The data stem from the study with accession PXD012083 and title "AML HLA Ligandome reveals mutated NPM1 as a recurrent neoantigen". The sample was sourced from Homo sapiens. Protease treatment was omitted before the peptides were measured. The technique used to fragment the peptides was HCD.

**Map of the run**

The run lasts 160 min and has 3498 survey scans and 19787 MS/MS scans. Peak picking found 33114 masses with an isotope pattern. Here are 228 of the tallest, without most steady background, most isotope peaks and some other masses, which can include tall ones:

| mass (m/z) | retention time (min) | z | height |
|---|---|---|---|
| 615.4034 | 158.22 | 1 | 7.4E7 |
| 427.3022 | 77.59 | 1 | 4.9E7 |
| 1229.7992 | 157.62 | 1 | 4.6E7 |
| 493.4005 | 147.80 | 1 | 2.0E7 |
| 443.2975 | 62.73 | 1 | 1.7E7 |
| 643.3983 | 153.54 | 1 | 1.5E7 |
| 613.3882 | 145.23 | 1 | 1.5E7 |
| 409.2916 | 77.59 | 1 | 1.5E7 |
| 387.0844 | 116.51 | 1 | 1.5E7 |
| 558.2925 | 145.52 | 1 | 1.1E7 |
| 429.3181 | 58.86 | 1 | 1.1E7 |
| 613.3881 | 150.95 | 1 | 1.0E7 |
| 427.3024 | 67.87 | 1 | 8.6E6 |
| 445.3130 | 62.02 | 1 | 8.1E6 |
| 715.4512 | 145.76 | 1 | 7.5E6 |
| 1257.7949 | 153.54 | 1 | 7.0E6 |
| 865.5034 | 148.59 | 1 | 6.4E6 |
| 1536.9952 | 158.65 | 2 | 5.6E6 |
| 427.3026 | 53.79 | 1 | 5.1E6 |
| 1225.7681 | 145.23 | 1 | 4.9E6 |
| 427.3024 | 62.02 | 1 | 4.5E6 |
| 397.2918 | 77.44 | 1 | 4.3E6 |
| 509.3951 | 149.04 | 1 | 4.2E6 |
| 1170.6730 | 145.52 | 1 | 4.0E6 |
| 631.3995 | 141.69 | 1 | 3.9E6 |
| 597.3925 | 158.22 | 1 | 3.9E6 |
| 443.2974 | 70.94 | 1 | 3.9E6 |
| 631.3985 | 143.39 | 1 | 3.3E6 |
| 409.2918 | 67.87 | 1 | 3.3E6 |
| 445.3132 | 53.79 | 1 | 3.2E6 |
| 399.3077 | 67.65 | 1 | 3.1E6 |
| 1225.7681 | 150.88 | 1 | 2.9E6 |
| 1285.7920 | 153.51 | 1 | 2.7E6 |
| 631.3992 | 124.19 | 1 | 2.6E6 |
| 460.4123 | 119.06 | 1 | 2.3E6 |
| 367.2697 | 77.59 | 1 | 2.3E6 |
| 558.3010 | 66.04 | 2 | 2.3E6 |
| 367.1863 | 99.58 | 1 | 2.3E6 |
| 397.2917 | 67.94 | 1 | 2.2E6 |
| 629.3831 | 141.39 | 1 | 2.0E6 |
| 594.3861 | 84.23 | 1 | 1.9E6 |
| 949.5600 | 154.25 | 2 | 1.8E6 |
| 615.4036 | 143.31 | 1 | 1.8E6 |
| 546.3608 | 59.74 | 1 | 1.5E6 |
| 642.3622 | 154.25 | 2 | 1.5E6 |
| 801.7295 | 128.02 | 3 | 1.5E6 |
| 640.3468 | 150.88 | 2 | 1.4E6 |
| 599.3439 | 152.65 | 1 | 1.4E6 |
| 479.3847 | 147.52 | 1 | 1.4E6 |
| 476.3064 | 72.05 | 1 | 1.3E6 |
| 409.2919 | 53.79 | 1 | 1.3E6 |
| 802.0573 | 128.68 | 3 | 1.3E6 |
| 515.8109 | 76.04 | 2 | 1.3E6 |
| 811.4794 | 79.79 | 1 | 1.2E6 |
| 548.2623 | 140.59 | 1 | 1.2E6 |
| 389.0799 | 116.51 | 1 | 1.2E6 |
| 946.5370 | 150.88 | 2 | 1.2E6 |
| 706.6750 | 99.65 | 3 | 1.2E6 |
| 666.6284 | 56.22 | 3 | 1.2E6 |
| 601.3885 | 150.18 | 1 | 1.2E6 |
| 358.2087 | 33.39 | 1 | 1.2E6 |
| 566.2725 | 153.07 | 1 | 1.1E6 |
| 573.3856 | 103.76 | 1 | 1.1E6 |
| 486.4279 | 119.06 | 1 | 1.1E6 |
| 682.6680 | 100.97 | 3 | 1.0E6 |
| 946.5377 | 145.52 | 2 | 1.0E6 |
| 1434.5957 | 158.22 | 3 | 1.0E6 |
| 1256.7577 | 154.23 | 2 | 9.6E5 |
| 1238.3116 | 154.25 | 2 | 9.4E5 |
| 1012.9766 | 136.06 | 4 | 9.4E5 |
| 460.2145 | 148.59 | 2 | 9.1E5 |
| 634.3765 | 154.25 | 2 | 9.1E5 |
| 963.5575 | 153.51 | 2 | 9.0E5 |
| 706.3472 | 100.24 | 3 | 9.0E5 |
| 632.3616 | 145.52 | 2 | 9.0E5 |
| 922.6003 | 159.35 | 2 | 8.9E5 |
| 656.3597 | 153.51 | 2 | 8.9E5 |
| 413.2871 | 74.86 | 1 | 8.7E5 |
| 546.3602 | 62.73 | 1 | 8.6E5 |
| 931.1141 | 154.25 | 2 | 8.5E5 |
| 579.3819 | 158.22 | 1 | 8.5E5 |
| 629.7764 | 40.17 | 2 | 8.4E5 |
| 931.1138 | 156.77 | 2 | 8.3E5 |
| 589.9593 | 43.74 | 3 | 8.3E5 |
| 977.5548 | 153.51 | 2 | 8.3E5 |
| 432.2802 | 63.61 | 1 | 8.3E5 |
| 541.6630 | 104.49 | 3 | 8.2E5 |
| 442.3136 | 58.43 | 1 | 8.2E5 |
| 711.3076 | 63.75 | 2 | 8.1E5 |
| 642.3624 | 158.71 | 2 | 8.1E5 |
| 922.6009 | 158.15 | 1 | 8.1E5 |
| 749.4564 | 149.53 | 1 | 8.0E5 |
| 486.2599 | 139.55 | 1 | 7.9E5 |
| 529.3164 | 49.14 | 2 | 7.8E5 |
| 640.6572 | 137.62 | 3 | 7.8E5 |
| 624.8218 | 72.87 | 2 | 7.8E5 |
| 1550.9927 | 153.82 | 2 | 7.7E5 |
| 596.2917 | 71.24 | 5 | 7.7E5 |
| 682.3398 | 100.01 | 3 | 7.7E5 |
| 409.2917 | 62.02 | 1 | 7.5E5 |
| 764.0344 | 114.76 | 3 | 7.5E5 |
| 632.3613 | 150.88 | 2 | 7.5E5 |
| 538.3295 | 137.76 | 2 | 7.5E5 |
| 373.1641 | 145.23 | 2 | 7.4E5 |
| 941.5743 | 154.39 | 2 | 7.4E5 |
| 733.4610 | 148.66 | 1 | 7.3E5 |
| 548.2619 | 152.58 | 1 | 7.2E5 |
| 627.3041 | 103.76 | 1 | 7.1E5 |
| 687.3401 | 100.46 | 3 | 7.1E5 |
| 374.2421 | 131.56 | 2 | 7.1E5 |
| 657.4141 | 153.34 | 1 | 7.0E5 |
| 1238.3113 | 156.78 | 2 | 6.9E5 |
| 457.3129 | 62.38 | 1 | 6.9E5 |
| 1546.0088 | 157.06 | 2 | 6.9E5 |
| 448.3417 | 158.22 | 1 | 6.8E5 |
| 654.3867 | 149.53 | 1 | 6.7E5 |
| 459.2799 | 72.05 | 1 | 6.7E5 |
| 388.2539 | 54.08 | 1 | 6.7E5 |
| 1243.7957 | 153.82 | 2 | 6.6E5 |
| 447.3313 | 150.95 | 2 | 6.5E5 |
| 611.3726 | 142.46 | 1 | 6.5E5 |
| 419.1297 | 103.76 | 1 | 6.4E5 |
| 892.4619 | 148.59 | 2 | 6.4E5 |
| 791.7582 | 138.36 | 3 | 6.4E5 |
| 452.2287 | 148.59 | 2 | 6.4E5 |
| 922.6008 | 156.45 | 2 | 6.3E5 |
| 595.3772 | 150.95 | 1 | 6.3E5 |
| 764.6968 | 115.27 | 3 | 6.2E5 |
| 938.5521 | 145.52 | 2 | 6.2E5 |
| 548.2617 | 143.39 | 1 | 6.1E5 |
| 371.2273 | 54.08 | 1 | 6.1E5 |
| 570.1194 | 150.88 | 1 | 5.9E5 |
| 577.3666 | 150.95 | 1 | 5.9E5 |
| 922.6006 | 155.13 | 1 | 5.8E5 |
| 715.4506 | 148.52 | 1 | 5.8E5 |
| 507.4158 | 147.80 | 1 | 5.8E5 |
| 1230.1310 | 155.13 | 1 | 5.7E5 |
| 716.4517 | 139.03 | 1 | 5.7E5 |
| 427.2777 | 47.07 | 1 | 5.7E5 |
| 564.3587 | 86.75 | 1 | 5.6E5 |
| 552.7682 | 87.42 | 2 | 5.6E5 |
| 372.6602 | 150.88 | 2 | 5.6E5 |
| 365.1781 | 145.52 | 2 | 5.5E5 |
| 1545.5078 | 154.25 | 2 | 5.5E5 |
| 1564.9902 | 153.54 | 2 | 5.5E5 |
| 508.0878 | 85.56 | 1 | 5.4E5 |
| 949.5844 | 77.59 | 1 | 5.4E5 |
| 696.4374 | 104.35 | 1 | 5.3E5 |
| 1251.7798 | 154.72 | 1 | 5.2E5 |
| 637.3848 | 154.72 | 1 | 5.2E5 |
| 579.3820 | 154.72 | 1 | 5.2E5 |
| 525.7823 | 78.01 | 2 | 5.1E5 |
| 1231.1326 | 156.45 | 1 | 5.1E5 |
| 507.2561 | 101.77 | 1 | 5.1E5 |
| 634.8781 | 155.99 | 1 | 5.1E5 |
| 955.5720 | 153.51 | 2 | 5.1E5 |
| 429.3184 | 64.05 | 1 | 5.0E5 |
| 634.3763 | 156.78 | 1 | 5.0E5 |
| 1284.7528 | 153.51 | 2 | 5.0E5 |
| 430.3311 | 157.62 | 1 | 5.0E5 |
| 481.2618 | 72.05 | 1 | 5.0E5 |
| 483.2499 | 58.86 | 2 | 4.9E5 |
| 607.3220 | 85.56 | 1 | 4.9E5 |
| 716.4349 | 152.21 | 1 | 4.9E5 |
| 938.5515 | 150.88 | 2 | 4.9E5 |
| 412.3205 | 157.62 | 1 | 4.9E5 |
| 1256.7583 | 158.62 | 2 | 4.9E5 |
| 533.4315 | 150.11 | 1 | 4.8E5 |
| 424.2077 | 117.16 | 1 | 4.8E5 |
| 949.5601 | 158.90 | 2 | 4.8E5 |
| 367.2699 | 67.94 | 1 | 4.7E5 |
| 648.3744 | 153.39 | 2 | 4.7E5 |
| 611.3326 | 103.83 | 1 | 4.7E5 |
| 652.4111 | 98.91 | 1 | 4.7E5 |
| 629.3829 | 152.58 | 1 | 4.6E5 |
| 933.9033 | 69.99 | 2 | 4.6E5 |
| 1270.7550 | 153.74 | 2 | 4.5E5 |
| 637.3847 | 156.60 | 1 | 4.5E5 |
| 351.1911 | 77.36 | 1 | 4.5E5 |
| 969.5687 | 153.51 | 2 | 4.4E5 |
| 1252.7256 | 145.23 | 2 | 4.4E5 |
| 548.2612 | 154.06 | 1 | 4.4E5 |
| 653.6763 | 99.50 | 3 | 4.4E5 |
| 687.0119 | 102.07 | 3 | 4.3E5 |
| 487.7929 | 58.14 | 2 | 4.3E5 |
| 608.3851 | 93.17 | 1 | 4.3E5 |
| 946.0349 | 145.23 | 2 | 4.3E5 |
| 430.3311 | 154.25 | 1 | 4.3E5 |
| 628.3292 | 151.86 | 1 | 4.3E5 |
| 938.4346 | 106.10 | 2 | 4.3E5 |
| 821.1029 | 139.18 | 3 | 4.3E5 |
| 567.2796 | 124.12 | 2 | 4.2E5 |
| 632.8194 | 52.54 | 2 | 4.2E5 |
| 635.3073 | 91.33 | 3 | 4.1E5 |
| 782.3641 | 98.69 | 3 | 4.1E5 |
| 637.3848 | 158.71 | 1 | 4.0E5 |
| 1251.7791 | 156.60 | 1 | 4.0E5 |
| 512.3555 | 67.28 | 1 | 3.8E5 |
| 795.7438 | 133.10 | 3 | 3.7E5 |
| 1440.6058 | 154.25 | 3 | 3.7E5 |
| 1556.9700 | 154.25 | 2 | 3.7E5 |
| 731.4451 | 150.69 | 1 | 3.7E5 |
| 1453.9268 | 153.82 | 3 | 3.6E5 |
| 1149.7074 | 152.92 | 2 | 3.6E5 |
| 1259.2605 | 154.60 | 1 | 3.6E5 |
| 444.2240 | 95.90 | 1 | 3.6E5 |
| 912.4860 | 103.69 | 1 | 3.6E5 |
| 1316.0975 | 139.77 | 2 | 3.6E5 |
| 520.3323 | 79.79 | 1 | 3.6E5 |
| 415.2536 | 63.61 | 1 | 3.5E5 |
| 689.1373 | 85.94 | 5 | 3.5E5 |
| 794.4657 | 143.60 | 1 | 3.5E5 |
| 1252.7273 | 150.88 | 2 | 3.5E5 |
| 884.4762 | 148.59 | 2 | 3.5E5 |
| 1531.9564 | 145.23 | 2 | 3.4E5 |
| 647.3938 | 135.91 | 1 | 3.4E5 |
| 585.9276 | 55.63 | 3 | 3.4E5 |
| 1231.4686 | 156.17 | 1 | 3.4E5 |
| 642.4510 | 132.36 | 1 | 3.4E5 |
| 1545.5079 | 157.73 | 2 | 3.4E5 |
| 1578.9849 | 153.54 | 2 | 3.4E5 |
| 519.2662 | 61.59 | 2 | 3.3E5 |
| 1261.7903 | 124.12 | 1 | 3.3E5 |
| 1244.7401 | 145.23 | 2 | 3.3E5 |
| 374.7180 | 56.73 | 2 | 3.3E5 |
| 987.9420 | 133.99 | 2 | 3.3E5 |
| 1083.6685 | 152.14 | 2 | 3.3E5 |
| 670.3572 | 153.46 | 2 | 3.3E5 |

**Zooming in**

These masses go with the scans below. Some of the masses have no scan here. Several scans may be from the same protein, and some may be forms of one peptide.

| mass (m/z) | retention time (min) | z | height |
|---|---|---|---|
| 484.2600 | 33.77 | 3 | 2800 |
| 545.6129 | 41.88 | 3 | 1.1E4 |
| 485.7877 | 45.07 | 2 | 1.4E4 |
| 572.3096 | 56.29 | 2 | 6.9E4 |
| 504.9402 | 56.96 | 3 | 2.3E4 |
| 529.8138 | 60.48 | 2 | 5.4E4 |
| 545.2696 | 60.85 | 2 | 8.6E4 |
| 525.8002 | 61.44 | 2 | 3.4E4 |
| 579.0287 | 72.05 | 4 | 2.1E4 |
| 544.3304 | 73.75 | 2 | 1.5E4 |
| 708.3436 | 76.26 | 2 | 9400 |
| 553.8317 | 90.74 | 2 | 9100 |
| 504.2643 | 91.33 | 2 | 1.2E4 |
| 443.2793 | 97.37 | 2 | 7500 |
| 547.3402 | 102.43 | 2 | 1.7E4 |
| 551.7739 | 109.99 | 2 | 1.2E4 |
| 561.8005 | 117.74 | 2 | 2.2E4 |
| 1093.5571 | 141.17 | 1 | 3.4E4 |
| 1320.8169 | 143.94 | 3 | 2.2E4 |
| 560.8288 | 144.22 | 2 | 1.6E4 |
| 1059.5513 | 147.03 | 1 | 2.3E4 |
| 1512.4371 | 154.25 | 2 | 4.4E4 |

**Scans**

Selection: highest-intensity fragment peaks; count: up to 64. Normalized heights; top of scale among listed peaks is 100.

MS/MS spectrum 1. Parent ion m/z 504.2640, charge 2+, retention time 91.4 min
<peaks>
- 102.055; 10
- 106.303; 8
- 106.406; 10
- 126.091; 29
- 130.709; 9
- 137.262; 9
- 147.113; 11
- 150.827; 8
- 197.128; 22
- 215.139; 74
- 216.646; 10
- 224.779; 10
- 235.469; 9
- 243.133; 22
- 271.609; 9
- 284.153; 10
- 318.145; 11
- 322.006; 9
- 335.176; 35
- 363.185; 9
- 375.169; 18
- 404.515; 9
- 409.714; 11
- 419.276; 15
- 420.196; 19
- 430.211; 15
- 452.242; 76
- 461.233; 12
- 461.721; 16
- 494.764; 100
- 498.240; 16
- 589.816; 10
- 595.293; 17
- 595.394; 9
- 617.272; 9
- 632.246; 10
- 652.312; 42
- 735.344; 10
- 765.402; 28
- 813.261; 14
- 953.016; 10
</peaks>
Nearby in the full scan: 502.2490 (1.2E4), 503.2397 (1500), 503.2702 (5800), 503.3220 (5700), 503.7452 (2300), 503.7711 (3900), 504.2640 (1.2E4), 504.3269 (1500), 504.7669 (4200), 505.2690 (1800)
Top hit: ELLGPYGMK
Estimated probability: 0.99
Ions assigned: a2+ at 215.139, y6+ at 652.312, y3+ at 335.176, y7+ at 765.402, b2+ at 243.133, int. GPYG at 375.169, y5+ at 595.293, y4+ at 498.240, y1+ at 147.113, y3-NH3+ at 318.145, a1+ at 102.055

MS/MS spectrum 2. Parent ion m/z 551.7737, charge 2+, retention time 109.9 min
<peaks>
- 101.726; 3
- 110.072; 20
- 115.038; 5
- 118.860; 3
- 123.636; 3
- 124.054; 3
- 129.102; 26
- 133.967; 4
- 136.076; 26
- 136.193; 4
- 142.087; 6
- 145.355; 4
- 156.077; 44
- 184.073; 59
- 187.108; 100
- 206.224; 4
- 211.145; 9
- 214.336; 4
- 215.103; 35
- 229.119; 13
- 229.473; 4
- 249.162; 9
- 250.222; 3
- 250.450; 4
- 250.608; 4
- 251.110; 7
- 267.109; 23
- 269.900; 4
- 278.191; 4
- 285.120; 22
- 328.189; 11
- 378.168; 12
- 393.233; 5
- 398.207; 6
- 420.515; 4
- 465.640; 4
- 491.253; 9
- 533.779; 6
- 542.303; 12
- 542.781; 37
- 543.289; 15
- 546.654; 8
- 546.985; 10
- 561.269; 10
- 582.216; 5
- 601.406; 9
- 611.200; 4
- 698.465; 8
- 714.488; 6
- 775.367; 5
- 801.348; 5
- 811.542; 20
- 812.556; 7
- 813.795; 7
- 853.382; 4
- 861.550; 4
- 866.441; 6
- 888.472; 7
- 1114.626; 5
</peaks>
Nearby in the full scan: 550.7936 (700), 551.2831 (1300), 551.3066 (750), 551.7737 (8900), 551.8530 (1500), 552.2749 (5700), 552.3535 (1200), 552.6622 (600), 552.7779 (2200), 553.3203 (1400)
Top hit: DVLDVYIEH
Estimated probability: 0.99
Ions assigned: a2+ at 187.108, y1+ at 156.077, b2+ at 215.103, imm(Y) at 136.076, y2-H2O+ at 267.109, y2+ at 285.120, imm(H) at 110.072, int. LD at 229.119, int. DVY at 378.168, b3+ at 328.189, y4+ at 561.269, int. LDVY at 491.253, y3+ at 398.207, y6+ at 775.367

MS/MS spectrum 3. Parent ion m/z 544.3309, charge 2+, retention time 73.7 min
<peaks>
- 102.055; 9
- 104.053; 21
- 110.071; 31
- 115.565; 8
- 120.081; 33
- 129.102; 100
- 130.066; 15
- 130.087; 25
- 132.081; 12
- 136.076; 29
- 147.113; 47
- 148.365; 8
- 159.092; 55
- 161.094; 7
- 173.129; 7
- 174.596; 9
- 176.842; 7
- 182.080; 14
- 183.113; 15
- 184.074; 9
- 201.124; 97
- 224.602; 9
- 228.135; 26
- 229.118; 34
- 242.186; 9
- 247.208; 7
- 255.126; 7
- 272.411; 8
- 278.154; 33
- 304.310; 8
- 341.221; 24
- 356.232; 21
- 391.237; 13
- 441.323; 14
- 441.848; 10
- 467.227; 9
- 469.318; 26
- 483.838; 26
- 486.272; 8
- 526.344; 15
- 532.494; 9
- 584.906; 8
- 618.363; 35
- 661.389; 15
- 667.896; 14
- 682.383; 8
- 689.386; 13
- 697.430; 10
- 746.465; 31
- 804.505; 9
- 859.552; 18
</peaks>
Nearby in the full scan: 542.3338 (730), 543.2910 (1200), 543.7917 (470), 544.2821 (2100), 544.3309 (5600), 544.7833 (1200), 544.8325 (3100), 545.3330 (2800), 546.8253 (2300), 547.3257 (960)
Top hit: EVLKGGLLMK
Estimated probability: 0.99
Ions assigned: y1-H2O+ at 129.102, a2+ at 201.124, y1+ at 147.113, y6+ at 618.363, b2+ at 229.118, y2+ at 278.154, y7+ at 746.465, int. GGL at 228.135, y1-NH3+ at 130.087, int. GGLL at 341.221, int. LKGG at 356.232, imm(M) at 104.053, y8+ at 859.552, y3+ at 391.237, b7+ at 697.430, a1+ at 102.055

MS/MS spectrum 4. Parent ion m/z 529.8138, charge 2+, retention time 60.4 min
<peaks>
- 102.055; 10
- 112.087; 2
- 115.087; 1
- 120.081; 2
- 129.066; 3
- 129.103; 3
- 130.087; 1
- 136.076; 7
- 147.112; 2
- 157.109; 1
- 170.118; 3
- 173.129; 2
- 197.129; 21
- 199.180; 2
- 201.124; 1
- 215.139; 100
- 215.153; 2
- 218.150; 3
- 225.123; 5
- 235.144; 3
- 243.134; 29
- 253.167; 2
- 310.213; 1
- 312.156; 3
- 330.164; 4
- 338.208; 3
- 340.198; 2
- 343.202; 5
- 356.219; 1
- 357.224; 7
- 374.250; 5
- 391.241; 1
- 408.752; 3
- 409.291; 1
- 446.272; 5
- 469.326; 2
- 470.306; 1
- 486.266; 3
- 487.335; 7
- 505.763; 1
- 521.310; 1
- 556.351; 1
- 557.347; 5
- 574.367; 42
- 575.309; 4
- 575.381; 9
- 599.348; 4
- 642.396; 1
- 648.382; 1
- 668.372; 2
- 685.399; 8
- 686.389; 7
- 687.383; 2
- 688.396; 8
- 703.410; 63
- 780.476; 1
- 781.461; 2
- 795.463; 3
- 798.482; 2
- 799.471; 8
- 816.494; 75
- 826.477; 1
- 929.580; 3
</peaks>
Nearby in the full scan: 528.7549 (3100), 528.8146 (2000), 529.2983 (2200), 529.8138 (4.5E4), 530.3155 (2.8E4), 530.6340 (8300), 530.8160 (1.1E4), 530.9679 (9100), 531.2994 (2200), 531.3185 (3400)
Top hit: EILESIRAK
Estimated probability: 0.99
Ions assigned: a2+ at 215.139, y7+ at 816.494, y6+ at 703.410, y5+ at 574.367, b2+ at 243.134, a1+ at 102.055, y6-H2O+ at 685.399, y7-NH3+ at 799.471, y6-NH3+ at 686.389, y4+ at 487.335, y3-NH3+ at 357.224, y3+ at 374.250, b2-H2O+ at 225.123, y6-H2O++ at 343.202, int. LES at 330.164, y8+ at 929.580, y2+ at 218.150, y7++ at 408.752, b3-H2O+ at 338.208, y1-H2O+ at 129.103, int. LES-H2O at 312.156, int. ESIR at 486.266, y7-H2O+ at 798.482, y1+ at 147.112, y4-H2O+ at 469.326, imm(R-NH3) at 112.087, y5-H2O+ at 556.351, y1-NH3+ at 130.087, y4-NH3+ at 470.306, b3+ at 356.219, y2-NH3+ at 201.124

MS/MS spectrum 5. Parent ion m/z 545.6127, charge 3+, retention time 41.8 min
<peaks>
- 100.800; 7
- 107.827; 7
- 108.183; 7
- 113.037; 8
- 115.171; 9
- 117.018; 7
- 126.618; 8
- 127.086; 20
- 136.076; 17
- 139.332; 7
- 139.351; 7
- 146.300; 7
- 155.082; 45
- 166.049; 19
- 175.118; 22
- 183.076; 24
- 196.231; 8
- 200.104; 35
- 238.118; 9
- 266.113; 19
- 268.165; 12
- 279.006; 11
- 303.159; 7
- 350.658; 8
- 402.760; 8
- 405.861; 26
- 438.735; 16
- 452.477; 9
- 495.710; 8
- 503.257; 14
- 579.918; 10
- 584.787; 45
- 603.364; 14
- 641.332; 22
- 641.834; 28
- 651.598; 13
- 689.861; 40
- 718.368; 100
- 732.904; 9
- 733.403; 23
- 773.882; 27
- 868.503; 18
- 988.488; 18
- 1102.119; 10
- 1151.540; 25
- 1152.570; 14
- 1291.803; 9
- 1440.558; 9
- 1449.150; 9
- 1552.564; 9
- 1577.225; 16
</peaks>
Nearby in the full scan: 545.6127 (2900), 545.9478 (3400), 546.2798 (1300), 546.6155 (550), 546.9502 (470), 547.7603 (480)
Top hit: AQGPLYEQRSTQTR
Estimated probability: 0.99
Ions assigned: y12++ at 718.368, y9++ at 584.787, int. GP at 155.082, y11++ at 689.861, b2+ at 200.104, y10++ 13C at 641.834, y13-NH3++ at 773.882, y9-NH3+ at 1151.540, b2-NH3+ at 183.076, y10++ at 641.332, y1+ at 175.118, int. GP-CO at 127.086, y8-NH3+ at 988.488, imm(Y) at 136.076, y7++ at 438.735, y8++ at 503.257, int. GPL at 268.165

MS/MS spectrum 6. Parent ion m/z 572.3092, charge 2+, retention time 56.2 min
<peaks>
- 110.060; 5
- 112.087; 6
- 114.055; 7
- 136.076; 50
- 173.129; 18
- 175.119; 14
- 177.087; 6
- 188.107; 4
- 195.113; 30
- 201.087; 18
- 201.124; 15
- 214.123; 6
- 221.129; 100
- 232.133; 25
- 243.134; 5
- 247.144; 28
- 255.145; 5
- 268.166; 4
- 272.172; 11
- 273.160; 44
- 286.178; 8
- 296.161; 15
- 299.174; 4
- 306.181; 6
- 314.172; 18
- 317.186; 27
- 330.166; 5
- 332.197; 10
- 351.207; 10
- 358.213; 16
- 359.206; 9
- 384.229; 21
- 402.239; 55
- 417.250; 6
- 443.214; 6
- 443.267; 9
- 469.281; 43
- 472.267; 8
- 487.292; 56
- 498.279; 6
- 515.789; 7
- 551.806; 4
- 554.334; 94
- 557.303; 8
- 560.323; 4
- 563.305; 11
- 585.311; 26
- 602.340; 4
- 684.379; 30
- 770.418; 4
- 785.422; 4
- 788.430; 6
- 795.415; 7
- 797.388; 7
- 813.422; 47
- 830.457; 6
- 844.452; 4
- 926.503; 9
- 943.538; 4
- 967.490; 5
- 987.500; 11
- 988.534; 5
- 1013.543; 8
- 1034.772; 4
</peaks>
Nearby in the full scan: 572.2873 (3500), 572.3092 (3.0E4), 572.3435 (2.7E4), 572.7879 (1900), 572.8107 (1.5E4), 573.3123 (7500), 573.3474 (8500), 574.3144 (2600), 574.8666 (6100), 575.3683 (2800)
Top hit: [Acetyl]-ASLEVSRSPR
Estimated probability: 0.99
Ions assigned: y7-NH3+ at 813.422, y6-NH3+ at 684.379, y5-NH3+ at 585.311, b2+ at 201.087, b3+ at 314.172, b3-H2O+ at 296.161, y1+ at 175.119, parent-H2O++ at 563.305, y2+ at 272.172, y6++ at 351.207, y3+ at 359.206, y8-NH3+ at 926.503, a3+ at 286.178, y8++ at 472.267, y9-NH3+ at 1013.543, b1+ at 114.055, y9++ at 515.789, y4-NH3+ at 498.279, y7+ at 830.457, imm(R-NH3) at 112.087, b4+ at 443.214, int. SLE at 330.166, y2-NH3+ at 255.145, y8+ at 943.538, y5+ at 602.340, b7+ at 785.422

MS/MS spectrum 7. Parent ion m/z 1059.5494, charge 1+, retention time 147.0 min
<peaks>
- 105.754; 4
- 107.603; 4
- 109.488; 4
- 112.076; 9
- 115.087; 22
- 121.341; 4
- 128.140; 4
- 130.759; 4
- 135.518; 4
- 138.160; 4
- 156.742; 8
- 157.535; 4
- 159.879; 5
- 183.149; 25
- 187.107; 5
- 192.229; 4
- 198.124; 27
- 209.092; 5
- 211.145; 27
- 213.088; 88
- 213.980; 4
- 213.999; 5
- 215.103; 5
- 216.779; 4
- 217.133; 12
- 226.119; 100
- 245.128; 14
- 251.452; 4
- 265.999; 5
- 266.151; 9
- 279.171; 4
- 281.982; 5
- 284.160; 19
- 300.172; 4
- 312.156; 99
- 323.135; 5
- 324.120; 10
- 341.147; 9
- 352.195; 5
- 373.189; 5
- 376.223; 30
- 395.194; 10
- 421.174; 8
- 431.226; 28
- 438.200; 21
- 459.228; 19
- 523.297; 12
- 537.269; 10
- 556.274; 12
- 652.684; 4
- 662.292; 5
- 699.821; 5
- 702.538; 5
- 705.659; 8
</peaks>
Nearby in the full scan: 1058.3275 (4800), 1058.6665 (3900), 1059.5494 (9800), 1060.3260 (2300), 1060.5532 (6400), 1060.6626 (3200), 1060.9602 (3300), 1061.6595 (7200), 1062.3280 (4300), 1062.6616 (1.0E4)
Top hit: PQPDVFPLF
Estimated probability: 0.98
Ions assigned: b2+ at 226.119, int. PDV at 312.156, y3+ at 376.223, a2+ at 198.124, b4+ at 438.200, int. PDVF at 459.228, y4+ at 523.297, b5+ at 537.269, int. QPD at 341.147, b4-NH3+ at 421.174, y2+ at 279.171

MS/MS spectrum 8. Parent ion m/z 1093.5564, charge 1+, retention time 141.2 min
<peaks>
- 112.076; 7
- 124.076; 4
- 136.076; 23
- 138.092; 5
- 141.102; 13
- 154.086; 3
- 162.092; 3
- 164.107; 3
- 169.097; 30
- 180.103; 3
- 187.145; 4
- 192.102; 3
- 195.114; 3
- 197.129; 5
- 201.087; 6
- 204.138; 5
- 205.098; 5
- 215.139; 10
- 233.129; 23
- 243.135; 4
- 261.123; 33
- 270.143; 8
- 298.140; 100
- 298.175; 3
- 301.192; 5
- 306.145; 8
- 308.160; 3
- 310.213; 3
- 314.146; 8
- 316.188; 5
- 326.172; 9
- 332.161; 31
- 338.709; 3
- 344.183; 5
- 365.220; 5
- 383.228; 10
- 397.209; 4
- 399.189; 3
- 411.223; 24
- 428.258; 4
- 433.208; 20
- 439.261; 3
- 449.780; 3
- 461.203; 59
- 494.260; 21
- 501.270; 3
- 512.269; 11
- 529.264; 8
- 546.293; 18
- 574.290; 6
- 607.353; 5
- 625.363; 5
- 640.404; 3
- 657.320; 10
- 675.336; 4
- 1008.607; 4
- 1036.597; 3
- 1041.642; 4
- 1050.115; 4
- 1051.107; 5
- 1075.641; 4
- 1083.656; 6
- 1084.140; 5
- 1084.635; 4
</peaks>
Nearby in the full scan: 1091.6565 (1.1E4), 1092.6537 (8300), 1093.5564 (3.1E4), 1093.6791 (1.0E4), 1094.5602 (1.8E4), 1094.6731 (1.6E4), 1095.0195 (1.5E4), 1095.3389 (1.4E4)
Top hit: YPAEITLTW
Estimated probability: 0.99
Ions assigned: int. PAE at 298.140, b4+ at 461.203, b2+ at 261.123, b3+ at 332.161, int. PAEI at 411.223, imm(Y) at 136.076, a2+ at 233.129, a4+ at 433.208, a5+ at 546.293, int. PAEIT at 512.269, b6-H2O+ at 657.320, int. EIT-H2O at 326.172, y2+ at 306.145, b5+ at 574.290, y1+ at 205.098, int. EIT at 344.183, int. TLT at 316.188, b6+ at 675.336, int. TLT-H2O at 298.175

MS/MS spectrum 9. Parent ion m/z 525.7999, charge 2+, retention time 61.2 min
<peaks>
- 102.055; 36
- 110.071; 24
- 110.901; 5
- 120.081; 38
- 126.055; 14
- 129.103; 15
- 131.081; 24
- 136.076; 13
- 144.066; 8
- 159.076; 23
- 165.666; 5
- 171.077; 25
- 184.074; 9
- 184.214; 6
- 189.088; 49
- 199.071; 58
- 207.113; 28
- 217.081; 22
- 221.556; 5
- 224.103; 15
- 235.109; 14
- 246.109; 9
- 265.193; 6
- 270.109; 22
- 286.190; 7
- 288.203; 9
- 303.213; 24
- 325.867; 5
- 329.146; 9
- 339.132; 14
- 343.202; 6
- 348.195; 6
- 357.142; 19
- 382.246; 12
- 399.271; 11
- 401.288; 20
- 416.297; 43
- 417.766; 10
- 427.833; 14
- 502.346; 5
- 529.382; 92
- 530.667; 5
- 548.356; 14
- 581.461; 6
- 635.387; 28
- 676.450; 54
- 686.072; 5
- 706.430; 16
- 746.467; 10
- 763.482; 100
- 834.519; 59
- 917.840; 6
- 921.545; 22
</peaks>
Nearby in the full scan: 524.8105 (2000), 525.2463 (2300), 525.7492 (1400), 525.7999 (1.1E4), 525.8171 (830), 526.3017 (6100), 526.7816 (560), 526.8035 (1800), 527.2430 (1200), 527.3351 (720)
Top hit: ESASFLIRK
Estimated probability: 0.99
Ions assigned: y6+ at 763.482, y4+ at 529.382, y7+ at 834.519, b2-H2O+ at 199.071, y5+ at 676.450, a2+ at 189.088, y3+ at 416.297, imm(F) at 120.081, a1+ at 102.055, int. SF-CO at 207.113, y2+ at 303.213, int. SA-CO at 131.081, int. SA at 159.076, y8+ at 921.545, b3-H2O+ at 270.109, b2+ at 217.081, b4-H2O+ at 357.142, y1-H2O+ at 129.103, int. SF at 235.109, y6++ at 382.246, y3-NH3+ at 399.271, y7++ at 417.766, int. SAS at 246.109, y2-NH3+ at 286.190, y4++ at 265.193

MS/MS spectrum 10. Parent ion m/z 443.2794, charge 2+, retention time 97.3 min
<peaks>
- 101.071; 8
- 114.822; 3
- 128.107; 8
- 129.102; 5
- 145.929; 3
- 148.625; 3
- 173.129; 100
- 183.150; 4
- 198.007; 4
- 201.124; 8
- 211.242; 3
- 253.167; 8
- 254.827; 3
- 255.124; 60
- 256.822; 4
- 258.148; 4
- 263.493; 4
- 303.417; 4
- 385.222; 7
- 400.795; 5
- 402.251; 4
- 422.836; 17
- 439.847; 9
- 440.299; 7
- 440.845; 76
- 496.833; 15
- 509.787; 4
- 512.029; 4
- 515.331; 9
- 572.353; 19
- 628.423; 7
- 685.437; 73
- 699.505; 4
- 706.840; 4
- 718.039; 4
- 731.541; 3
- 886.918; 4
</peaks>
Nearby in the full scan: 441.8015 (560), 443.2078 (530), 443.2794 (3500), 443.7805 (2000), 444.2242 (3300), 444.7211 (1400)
Top hit: unidentified

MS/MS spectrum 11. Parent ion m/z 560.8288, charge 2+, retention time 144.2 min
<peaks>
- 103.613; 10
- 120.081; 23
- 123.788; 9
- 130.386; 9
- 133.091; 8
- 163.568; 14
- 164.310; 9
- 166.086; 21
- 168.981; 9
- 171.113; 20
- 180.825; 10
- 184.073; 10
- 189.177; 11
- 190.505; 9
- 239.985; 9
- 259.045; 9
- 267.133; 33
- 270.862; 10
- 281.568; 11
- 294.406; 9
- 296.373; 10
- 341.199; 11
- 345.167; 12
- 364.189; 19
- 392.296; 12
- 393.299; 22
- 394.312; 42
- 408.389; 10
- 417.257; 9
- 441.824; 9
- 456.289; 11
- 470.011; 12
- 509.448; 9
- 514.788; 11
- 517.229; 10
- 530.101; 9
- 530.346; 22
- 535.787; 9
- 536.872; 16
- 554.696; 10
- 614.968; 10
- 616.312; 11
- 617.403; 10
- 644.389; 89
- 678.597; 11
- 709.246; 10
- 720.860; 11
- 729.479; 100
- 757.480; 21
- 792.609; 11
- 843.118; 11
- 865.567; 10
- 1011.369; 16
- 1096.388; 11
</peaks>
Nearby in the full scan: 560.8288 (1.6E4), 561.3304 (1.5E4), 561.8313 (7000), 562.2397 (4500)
Top hit: RFILNLPTF
Estimated probability: 0.99
Ions assigned: a6+ at 729.479, b5+ at 644.389, y2+ at 267.133, imm(F) at 120.081, b4+ at 530.346, y1+ at 166.086, b6+ at 757.480, y3+ at 364.189, b3+ at 417.257

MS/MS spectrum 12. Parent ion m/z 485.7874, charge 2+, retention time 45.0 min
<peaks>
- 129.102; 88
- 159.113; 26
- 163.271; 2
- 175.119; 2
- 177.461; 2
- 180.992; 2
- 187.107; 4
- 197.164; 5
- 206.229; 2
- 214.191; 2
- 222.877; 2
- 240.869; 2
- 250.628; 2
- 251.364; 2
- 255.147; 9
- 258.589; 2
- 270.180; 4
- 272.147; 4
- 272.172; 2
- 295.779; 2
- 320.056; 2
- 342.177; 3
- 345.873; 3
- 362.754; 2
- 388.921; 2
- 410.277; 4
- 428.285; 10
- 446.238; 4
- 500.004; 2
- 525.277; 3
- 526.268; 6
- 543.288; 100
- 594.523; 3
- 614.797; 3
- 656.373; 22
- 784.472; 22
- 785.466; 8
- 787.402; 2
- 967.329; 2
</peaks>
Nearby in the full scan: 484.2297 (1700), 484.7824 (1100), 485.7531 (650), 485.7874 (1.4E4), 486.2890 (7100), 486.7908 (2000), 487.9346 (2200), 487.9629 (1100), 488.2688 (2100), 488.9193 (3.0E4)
Top hit: VSKLNQGKP
Estimated probability: 0.35
Other candidates: anything else, 0.65
Ions assigned: y5+ at 543.288, a2+ at 159.113, y6+ at 656.373, y7+ at 784.472, b4+ at 428.285, y5-NH3+ at 526.268, b2+ at 187.107, y5++ at 272.147, b4-H2O+ at 410.277

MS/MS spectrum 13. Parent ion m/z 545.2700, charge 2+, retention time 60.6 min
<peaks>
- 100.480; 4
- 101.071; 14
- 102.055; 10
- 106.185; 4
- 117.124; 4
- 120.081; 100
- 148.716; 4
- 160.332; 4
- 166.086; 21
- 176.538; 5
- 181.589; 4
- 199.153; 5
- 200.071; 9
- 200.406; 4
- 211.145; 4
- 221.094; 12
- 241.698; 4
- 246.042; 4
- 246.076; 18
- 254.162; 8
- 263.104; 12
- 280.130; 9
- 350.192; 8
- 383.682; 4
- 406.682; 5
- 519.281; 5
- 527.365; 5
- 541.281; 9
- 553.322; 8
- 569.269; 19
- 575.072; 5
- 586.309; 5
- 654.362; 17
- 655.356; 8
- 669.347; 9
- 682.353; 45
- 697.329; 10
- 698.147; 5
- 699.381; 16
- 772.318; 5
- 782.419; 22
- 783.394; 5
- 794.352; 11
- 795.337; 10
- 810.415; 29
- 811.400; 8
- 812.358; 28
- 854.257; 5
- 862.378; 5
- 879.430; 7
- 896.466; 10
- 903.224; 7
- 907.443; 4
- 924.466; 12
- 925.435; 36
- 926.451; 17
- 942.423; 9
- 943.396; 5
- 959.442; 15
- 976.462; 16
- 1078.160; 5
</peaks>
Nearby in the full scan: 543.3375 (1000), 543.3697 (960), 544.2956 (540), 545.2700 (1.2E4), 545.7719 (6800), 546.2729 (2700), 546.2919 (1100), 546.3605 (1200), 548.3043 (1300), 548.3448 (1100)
Top hit: LPREGEQNF
Estimated probability: 0.99
Ions assigned: imm(F) at 120.081, b6+ at 682.353, b7+ at 810.415, a7+ at 782.419, y1+ at 166.086, int. PREGE at 569.269, a6+ at 654.362, y8+ at 976.462, imm(Q) at 101.071, y2-NH3+ at 263.104, b8+ at 924.466, a8+ at 896.466, int. PREGEQ at 697.329, imm(E) at 102.055, y2+ at 280.130, y7-NH3+ at 862.378, b8-NH3+ at 907.443, b2+ at 211.145

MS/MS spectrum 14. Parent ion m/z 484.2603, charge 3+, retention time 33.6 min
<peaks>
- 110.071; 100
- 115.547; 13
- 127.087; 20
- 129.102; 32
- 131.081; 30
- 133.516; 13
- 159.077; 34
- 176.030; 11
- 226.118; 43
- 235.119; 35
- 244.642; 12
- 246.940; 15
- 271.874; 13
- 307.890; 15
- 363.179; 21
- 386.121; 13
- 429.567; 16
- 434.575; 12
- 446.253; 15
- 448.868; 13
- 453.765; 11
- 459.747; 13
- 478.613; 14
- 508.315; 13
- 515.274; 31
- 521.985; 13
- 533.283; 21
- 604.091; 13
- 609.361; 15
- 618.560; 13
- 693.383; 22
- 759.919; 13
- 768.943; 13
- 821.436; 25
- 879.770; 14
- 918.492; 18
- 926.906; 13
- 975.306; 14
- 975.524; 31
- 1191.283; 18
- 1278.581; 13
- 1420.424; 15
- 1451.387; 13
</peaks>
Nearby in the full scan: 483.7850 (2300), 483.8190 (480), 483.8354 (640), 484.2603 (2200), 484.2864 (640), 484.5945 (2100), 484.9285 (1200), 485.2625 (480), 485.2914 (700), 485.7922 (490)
Top hit: HPGALGPQGPHRQV
Estimated probability: 0.90
Ions assigned: imm(H) at 110.071, int. PGA at 226.118, b2+ at 235.119, y9+ at 975.524, b6-H2O+ at 515.274, y7+ at 821.436, y6+ at 693.383, b4+ at 363.179, b6+ at 533.283, y8+ at 918.492, y8++ at 459.747

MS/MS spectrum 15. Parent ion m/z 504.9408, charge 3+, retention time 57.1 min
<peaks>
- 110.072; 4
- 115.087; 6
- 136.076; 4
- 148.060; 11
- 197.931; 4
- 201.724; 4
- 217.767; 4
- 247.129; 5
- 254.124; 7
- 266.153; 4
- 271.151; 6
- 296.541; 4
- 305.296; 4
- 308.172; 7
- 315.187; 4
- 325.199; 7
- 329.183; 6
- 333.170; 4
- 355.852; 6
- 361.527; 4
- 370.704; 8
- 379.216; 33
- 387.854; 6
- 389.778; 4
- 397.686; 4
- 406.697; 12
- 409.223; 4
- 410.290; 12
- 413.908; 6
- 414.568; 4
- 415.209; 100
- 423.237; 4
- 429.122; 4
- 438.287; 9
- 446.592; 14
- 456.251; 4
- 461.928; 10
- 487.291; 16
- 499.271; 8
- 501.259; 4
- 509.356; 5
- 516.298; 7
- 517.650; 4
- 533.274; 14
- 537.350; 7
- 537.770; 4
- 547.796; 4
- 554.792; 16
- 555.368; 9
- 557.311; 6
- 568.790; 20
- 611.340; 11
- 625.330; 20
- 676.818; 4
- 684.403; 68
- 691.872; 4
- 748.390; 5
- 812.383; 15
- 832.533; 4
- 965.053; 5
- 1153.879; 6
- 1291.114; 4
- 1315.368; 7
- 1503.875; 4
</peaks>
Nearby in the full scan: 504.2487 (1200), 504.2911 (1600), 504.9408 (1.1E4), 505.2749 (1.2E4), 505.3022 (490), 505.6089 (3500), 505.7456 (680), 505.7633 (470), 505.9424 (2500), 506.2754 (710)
Top hit: NRMVRGDPRAIVE
Estimated probability: 0.99
Ions assigned: b7++ at 415.209, y6+ at 684.403, b10-NH3++ at 568.790, b11-NH3++ at 625.330, b7-NH3+ at 812.383, b9-NH3++ at 533.274, b7-NH3++ at 406.697, y1+ at 148.060, b2-NH3+ at 254.124, int. PRA at 325.199, int. PRAIV at 537.350, b5++ at 329.183, b2+ at 271.151, y2+ at 247.129, b4+ at 501.259, y10-NH3++ at 547.796

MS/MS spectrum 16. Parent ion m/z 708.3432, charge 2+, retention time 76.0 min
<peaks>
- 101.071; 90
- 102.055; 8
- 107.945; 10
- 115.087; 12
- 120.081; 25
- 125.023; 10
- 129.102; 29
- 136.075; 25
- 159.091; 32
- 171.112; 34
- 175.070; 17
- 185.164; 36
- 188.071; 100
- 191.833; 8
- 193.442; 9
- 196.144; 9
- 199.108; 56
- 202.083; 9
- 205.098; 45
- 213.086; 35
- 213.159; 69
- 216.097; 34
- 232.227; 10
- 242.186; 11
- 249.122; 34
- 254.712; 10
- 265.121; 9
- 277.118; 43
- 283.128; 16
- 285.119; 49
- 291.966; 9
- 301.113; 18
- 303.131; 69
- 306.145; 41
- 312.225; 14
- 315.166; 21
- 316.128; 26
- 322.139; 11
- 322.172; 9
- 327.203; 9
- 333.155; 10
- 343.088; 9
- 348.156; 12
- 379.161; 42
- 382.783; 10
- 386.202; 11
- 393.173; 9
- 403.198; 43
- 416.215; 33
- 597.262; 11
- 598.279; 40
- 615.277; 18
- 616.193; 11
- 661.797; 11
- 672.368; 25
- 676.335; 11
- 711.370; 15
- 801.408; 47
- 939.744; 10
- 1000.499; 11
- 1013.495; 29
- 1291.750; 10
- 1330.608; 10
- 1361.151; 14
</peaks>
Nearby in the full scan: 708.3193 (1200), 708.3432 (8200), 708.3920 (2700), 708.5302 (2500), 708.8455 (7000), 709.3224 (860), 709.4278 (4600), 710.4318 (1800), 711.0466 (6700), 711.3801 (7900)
Top hit: SSQIKQEPDPTW
Estimated probability: 0.99
Ions assigned: imm(Q) at 101.071, b3+ at 303.131, b3-H2O+ at 285.119, b7+ at 801.408, y1+ at 205.098, y3+ at 403.198, y2+ at 306.145, b4+ at 416.215, imm(W) at 159.091, b9+ at 1013.495, b6+ at 672.368, y5+ at 615.277, b2+ at 175.070, int. KQE at 386.202, y5-H2O+ at 597.262, imm(E) at 102.055

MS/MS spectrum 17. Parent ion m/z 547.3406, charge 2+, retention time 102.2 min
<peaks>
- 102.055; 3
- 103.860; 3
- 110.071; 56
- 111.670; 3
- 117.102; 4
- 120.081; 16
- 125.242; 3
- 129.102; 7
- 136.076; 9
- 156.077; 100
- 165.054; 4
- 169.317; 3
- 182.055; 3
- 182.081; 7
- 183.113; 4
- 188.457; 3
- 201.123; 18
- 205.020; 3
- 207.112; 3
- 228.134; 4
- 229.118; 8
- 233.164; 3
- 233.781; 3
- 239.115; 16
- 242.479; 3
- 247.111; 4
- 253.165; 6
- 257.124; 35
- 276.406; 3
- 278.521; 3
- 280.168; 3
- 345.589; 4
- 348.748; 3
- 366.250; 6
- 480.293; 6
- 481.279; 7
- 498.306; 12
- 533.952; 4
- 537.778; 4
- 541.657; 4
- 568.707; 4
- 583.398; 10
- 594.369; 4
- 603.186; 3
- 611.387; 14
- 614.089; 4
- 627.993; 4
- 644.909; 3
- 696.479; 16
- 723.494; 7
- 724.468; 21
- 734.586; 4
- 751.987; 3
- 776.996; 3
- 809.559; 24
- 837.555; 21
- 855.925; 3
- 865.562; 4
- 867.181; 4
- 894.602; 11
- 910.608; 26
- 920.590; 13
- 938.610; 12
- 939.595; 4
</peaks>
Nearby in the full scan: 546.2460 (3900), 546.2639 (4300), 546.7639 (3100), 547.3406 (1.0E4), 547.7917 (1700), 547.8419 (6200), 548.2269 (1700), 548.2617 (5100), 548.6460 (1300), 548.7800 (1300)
Top hit: EVLRLILTH
Estimated probability: 0.99
Ions assigned: y1+ at 156.077, imm(H) at 110.071, y2+ at 257.124, a8+ at 910.608, a7+ at 809.559, b6+ at 724.468, b7+ at 837.555, a2+ at 201.123, a6+ at 696.479, y2-H2O+ at 239.115, b5+ at 611.387, b8-H2O+ at 920.590, b8+ at 938.610, b4+ at 498.306, b2+ at 229.118, b4-NH3+ at 481.279, b4-H2O+ at 480.293, y7+ at 865.562, a1+ at 102.055

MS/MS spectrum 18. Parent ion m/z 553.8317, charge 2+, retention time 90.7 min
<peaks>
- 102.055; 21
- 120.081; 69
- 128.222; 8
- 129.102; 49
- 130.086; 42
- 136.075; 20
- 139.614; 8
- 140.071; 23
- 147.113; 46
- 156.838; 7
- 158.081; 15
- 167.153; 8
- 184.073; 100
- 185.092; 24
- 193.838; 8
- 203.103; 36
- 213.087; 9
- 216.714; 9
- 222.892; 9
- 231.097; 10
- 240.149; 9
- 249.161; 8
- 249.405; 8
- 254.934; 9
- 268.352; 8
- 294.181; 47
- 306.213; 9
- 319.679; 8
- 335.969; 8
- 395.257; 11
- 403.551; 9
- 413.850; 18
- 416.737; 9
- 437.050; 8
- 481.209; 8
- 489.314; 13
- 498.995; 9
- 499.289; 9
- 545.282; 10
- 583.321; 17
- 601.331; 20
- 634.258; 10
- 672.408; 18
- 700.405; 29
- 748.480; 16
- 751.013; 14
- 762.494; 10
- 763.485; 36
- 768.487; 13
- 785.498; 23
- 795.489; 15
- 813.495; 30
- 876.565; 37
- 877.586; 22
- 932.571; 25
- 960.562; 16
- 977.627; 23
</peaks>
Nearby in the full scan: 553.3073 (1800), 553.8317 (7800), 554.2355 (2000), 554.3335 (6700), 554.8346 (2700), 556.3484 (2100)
Top hit: ETLTRVLFK
Estimated probability: 0.99
Ions assigned: imm(F) at 120.081, y1-H2O+ at 129.102, y2+ at 294.181, y1+ at 147.113, y1-NH3+ at 130.086, y7+ at 876.565, a2+ at 203.103, y6+ at 763.485, b7+ at 813.495, b6+ at 700.405, y8+ at 977.627, a1+ at 102.055, b5+ at 601.331, a6+ at 672.408, b5-H2O+ at 583.321, b8+ at 960.562, y8++ at 489.314, b2+ at 231.097, b2-H2O+ at 213.087

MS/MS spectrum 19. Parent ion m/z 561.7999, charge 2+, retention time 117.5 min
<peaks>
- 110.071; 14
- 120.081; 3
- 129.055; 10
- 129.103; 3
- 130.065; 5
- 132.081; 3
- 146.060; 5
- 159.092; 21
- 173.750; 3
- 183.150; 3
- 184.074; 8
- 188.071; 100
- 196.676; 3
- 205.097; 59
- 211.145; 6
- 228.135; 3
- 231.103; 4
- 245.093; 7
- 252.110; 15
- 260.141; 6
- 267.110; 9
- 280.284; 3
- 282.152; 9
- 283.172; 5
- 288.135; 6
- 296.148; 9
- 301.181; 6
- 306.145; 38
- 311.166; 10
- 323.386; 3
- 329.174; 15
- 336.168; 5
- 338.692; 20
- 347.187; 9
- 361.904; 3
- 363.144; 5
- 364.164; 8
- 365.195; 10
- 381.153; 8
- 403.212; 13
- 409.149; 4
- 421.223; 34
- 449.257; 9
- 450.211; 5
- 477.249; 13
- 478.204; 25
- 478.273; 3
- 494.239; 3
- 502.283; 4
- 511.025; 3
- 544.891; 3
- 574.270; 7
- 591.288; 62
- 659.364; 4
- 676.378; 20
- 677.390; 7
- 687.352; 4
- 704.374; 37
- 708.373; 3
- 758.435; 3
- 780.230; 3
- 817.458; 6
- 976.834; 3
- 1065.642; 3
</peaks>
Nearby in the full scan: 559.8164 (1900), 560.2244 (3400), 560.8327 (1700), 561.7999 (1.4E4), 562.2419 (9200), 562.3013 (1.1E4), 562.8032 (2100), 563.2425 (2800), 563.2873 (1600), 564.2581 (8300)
Top hit: LPEHNLITW
Estimated probability: 0.99
Ions assigned: b5+ at 591.288, y1+ at 205.097, y2+ at 306.145, b6+ at 704.374, int. PEHN at 478.204, imm(W) at 159.092, a6+ at 676.378, imm(H) at 110.071, b4+ at 477.249, int. HNL at 365.195, b5++ at 296.148, int. PEH at 364.164, int. EHN at 381.153, b5-NH3+ at 574.270, b7+ at 817.458, b2+ at 211.145, y2-H2O+ at 288.135, int. EHN-H2O at 363.144, b6-NH3+ at 687.352, a2+ at 183.150, int. EHNL at 494.239

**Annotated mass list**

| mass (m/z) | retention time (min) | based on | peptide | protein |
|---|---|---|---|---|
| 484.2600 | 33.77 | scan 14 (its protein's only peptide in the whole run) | HPGALGPQGPHRQV | KMT2D (rests on one peptide) |
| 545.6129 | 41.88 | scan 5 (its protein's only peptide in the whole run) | AQGPLYEQRSTQTR | UBAP2L (rests on one peptide) |
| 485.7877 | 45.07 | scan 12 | VSKLNQGKP (only a guess) | - |
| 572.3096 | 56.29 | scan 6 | [Acetyl]-ASLEVSRSPR | DPM1 |
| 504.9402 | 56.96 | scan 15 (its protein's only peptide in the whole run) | NRMVRGDPRAIVE | SRRT (rests on one peptide) |
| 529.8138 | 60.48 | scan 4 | EILESIRAK | BPTF |
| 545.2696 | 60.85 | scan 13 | LPREGEQNF | NCKAP1L |
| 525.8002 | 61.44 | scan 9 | ESASFLIRK | ESYT1 |
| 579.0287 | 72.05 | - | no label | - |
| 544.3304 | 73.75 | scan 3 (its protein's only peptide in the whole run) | EVLKGGLLMK | MAP3K4 (rests on one peptide) |
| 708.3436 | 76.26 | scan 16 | SSQIKQEPDPTW | GTF2I |
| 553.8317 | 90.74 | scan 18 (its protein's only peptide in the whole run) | ETLTRVLFK | ACTR10 (rests on one peptide) |
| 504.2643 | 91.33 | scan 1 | ELLGPYGMK | NCKAP1L (or a close relative) |
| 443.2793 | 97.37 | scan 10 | no label | - |
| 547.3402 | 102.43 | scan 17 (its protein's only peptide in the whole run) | EVLRLILTH | TTI2 (rests on one peptide) |
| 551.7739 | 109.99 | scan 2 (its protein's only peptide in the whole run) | DVLDVYIEH | MCM7 (rests on one peptide) |
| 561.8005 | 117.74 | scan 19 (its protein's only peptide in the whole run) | LPEHNLITW | MAU2 (rests on one peptide) |
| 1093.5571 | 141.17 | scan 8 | YPAEITLTW | HLA-E (or a close relative) |
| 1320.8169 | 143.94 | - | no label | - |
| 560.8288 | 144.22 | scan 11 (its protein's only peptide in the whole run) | RFILNLPTF | PSMB2 (rests on one peptide) |
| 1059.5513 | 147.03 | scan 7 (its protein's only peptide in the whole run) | PQPDVFPLF | AATF (rests on one peptide) |
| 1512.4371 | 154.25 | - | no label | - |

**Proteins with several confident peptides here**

- Scans 1 and 13: 2 peptides of Nck-associated protein 1-like (NCKAP1L, P55160). These scans cover residues 818-826 and 842-850 of its 1127 residues. 1 of the peptides could also come from a close relative.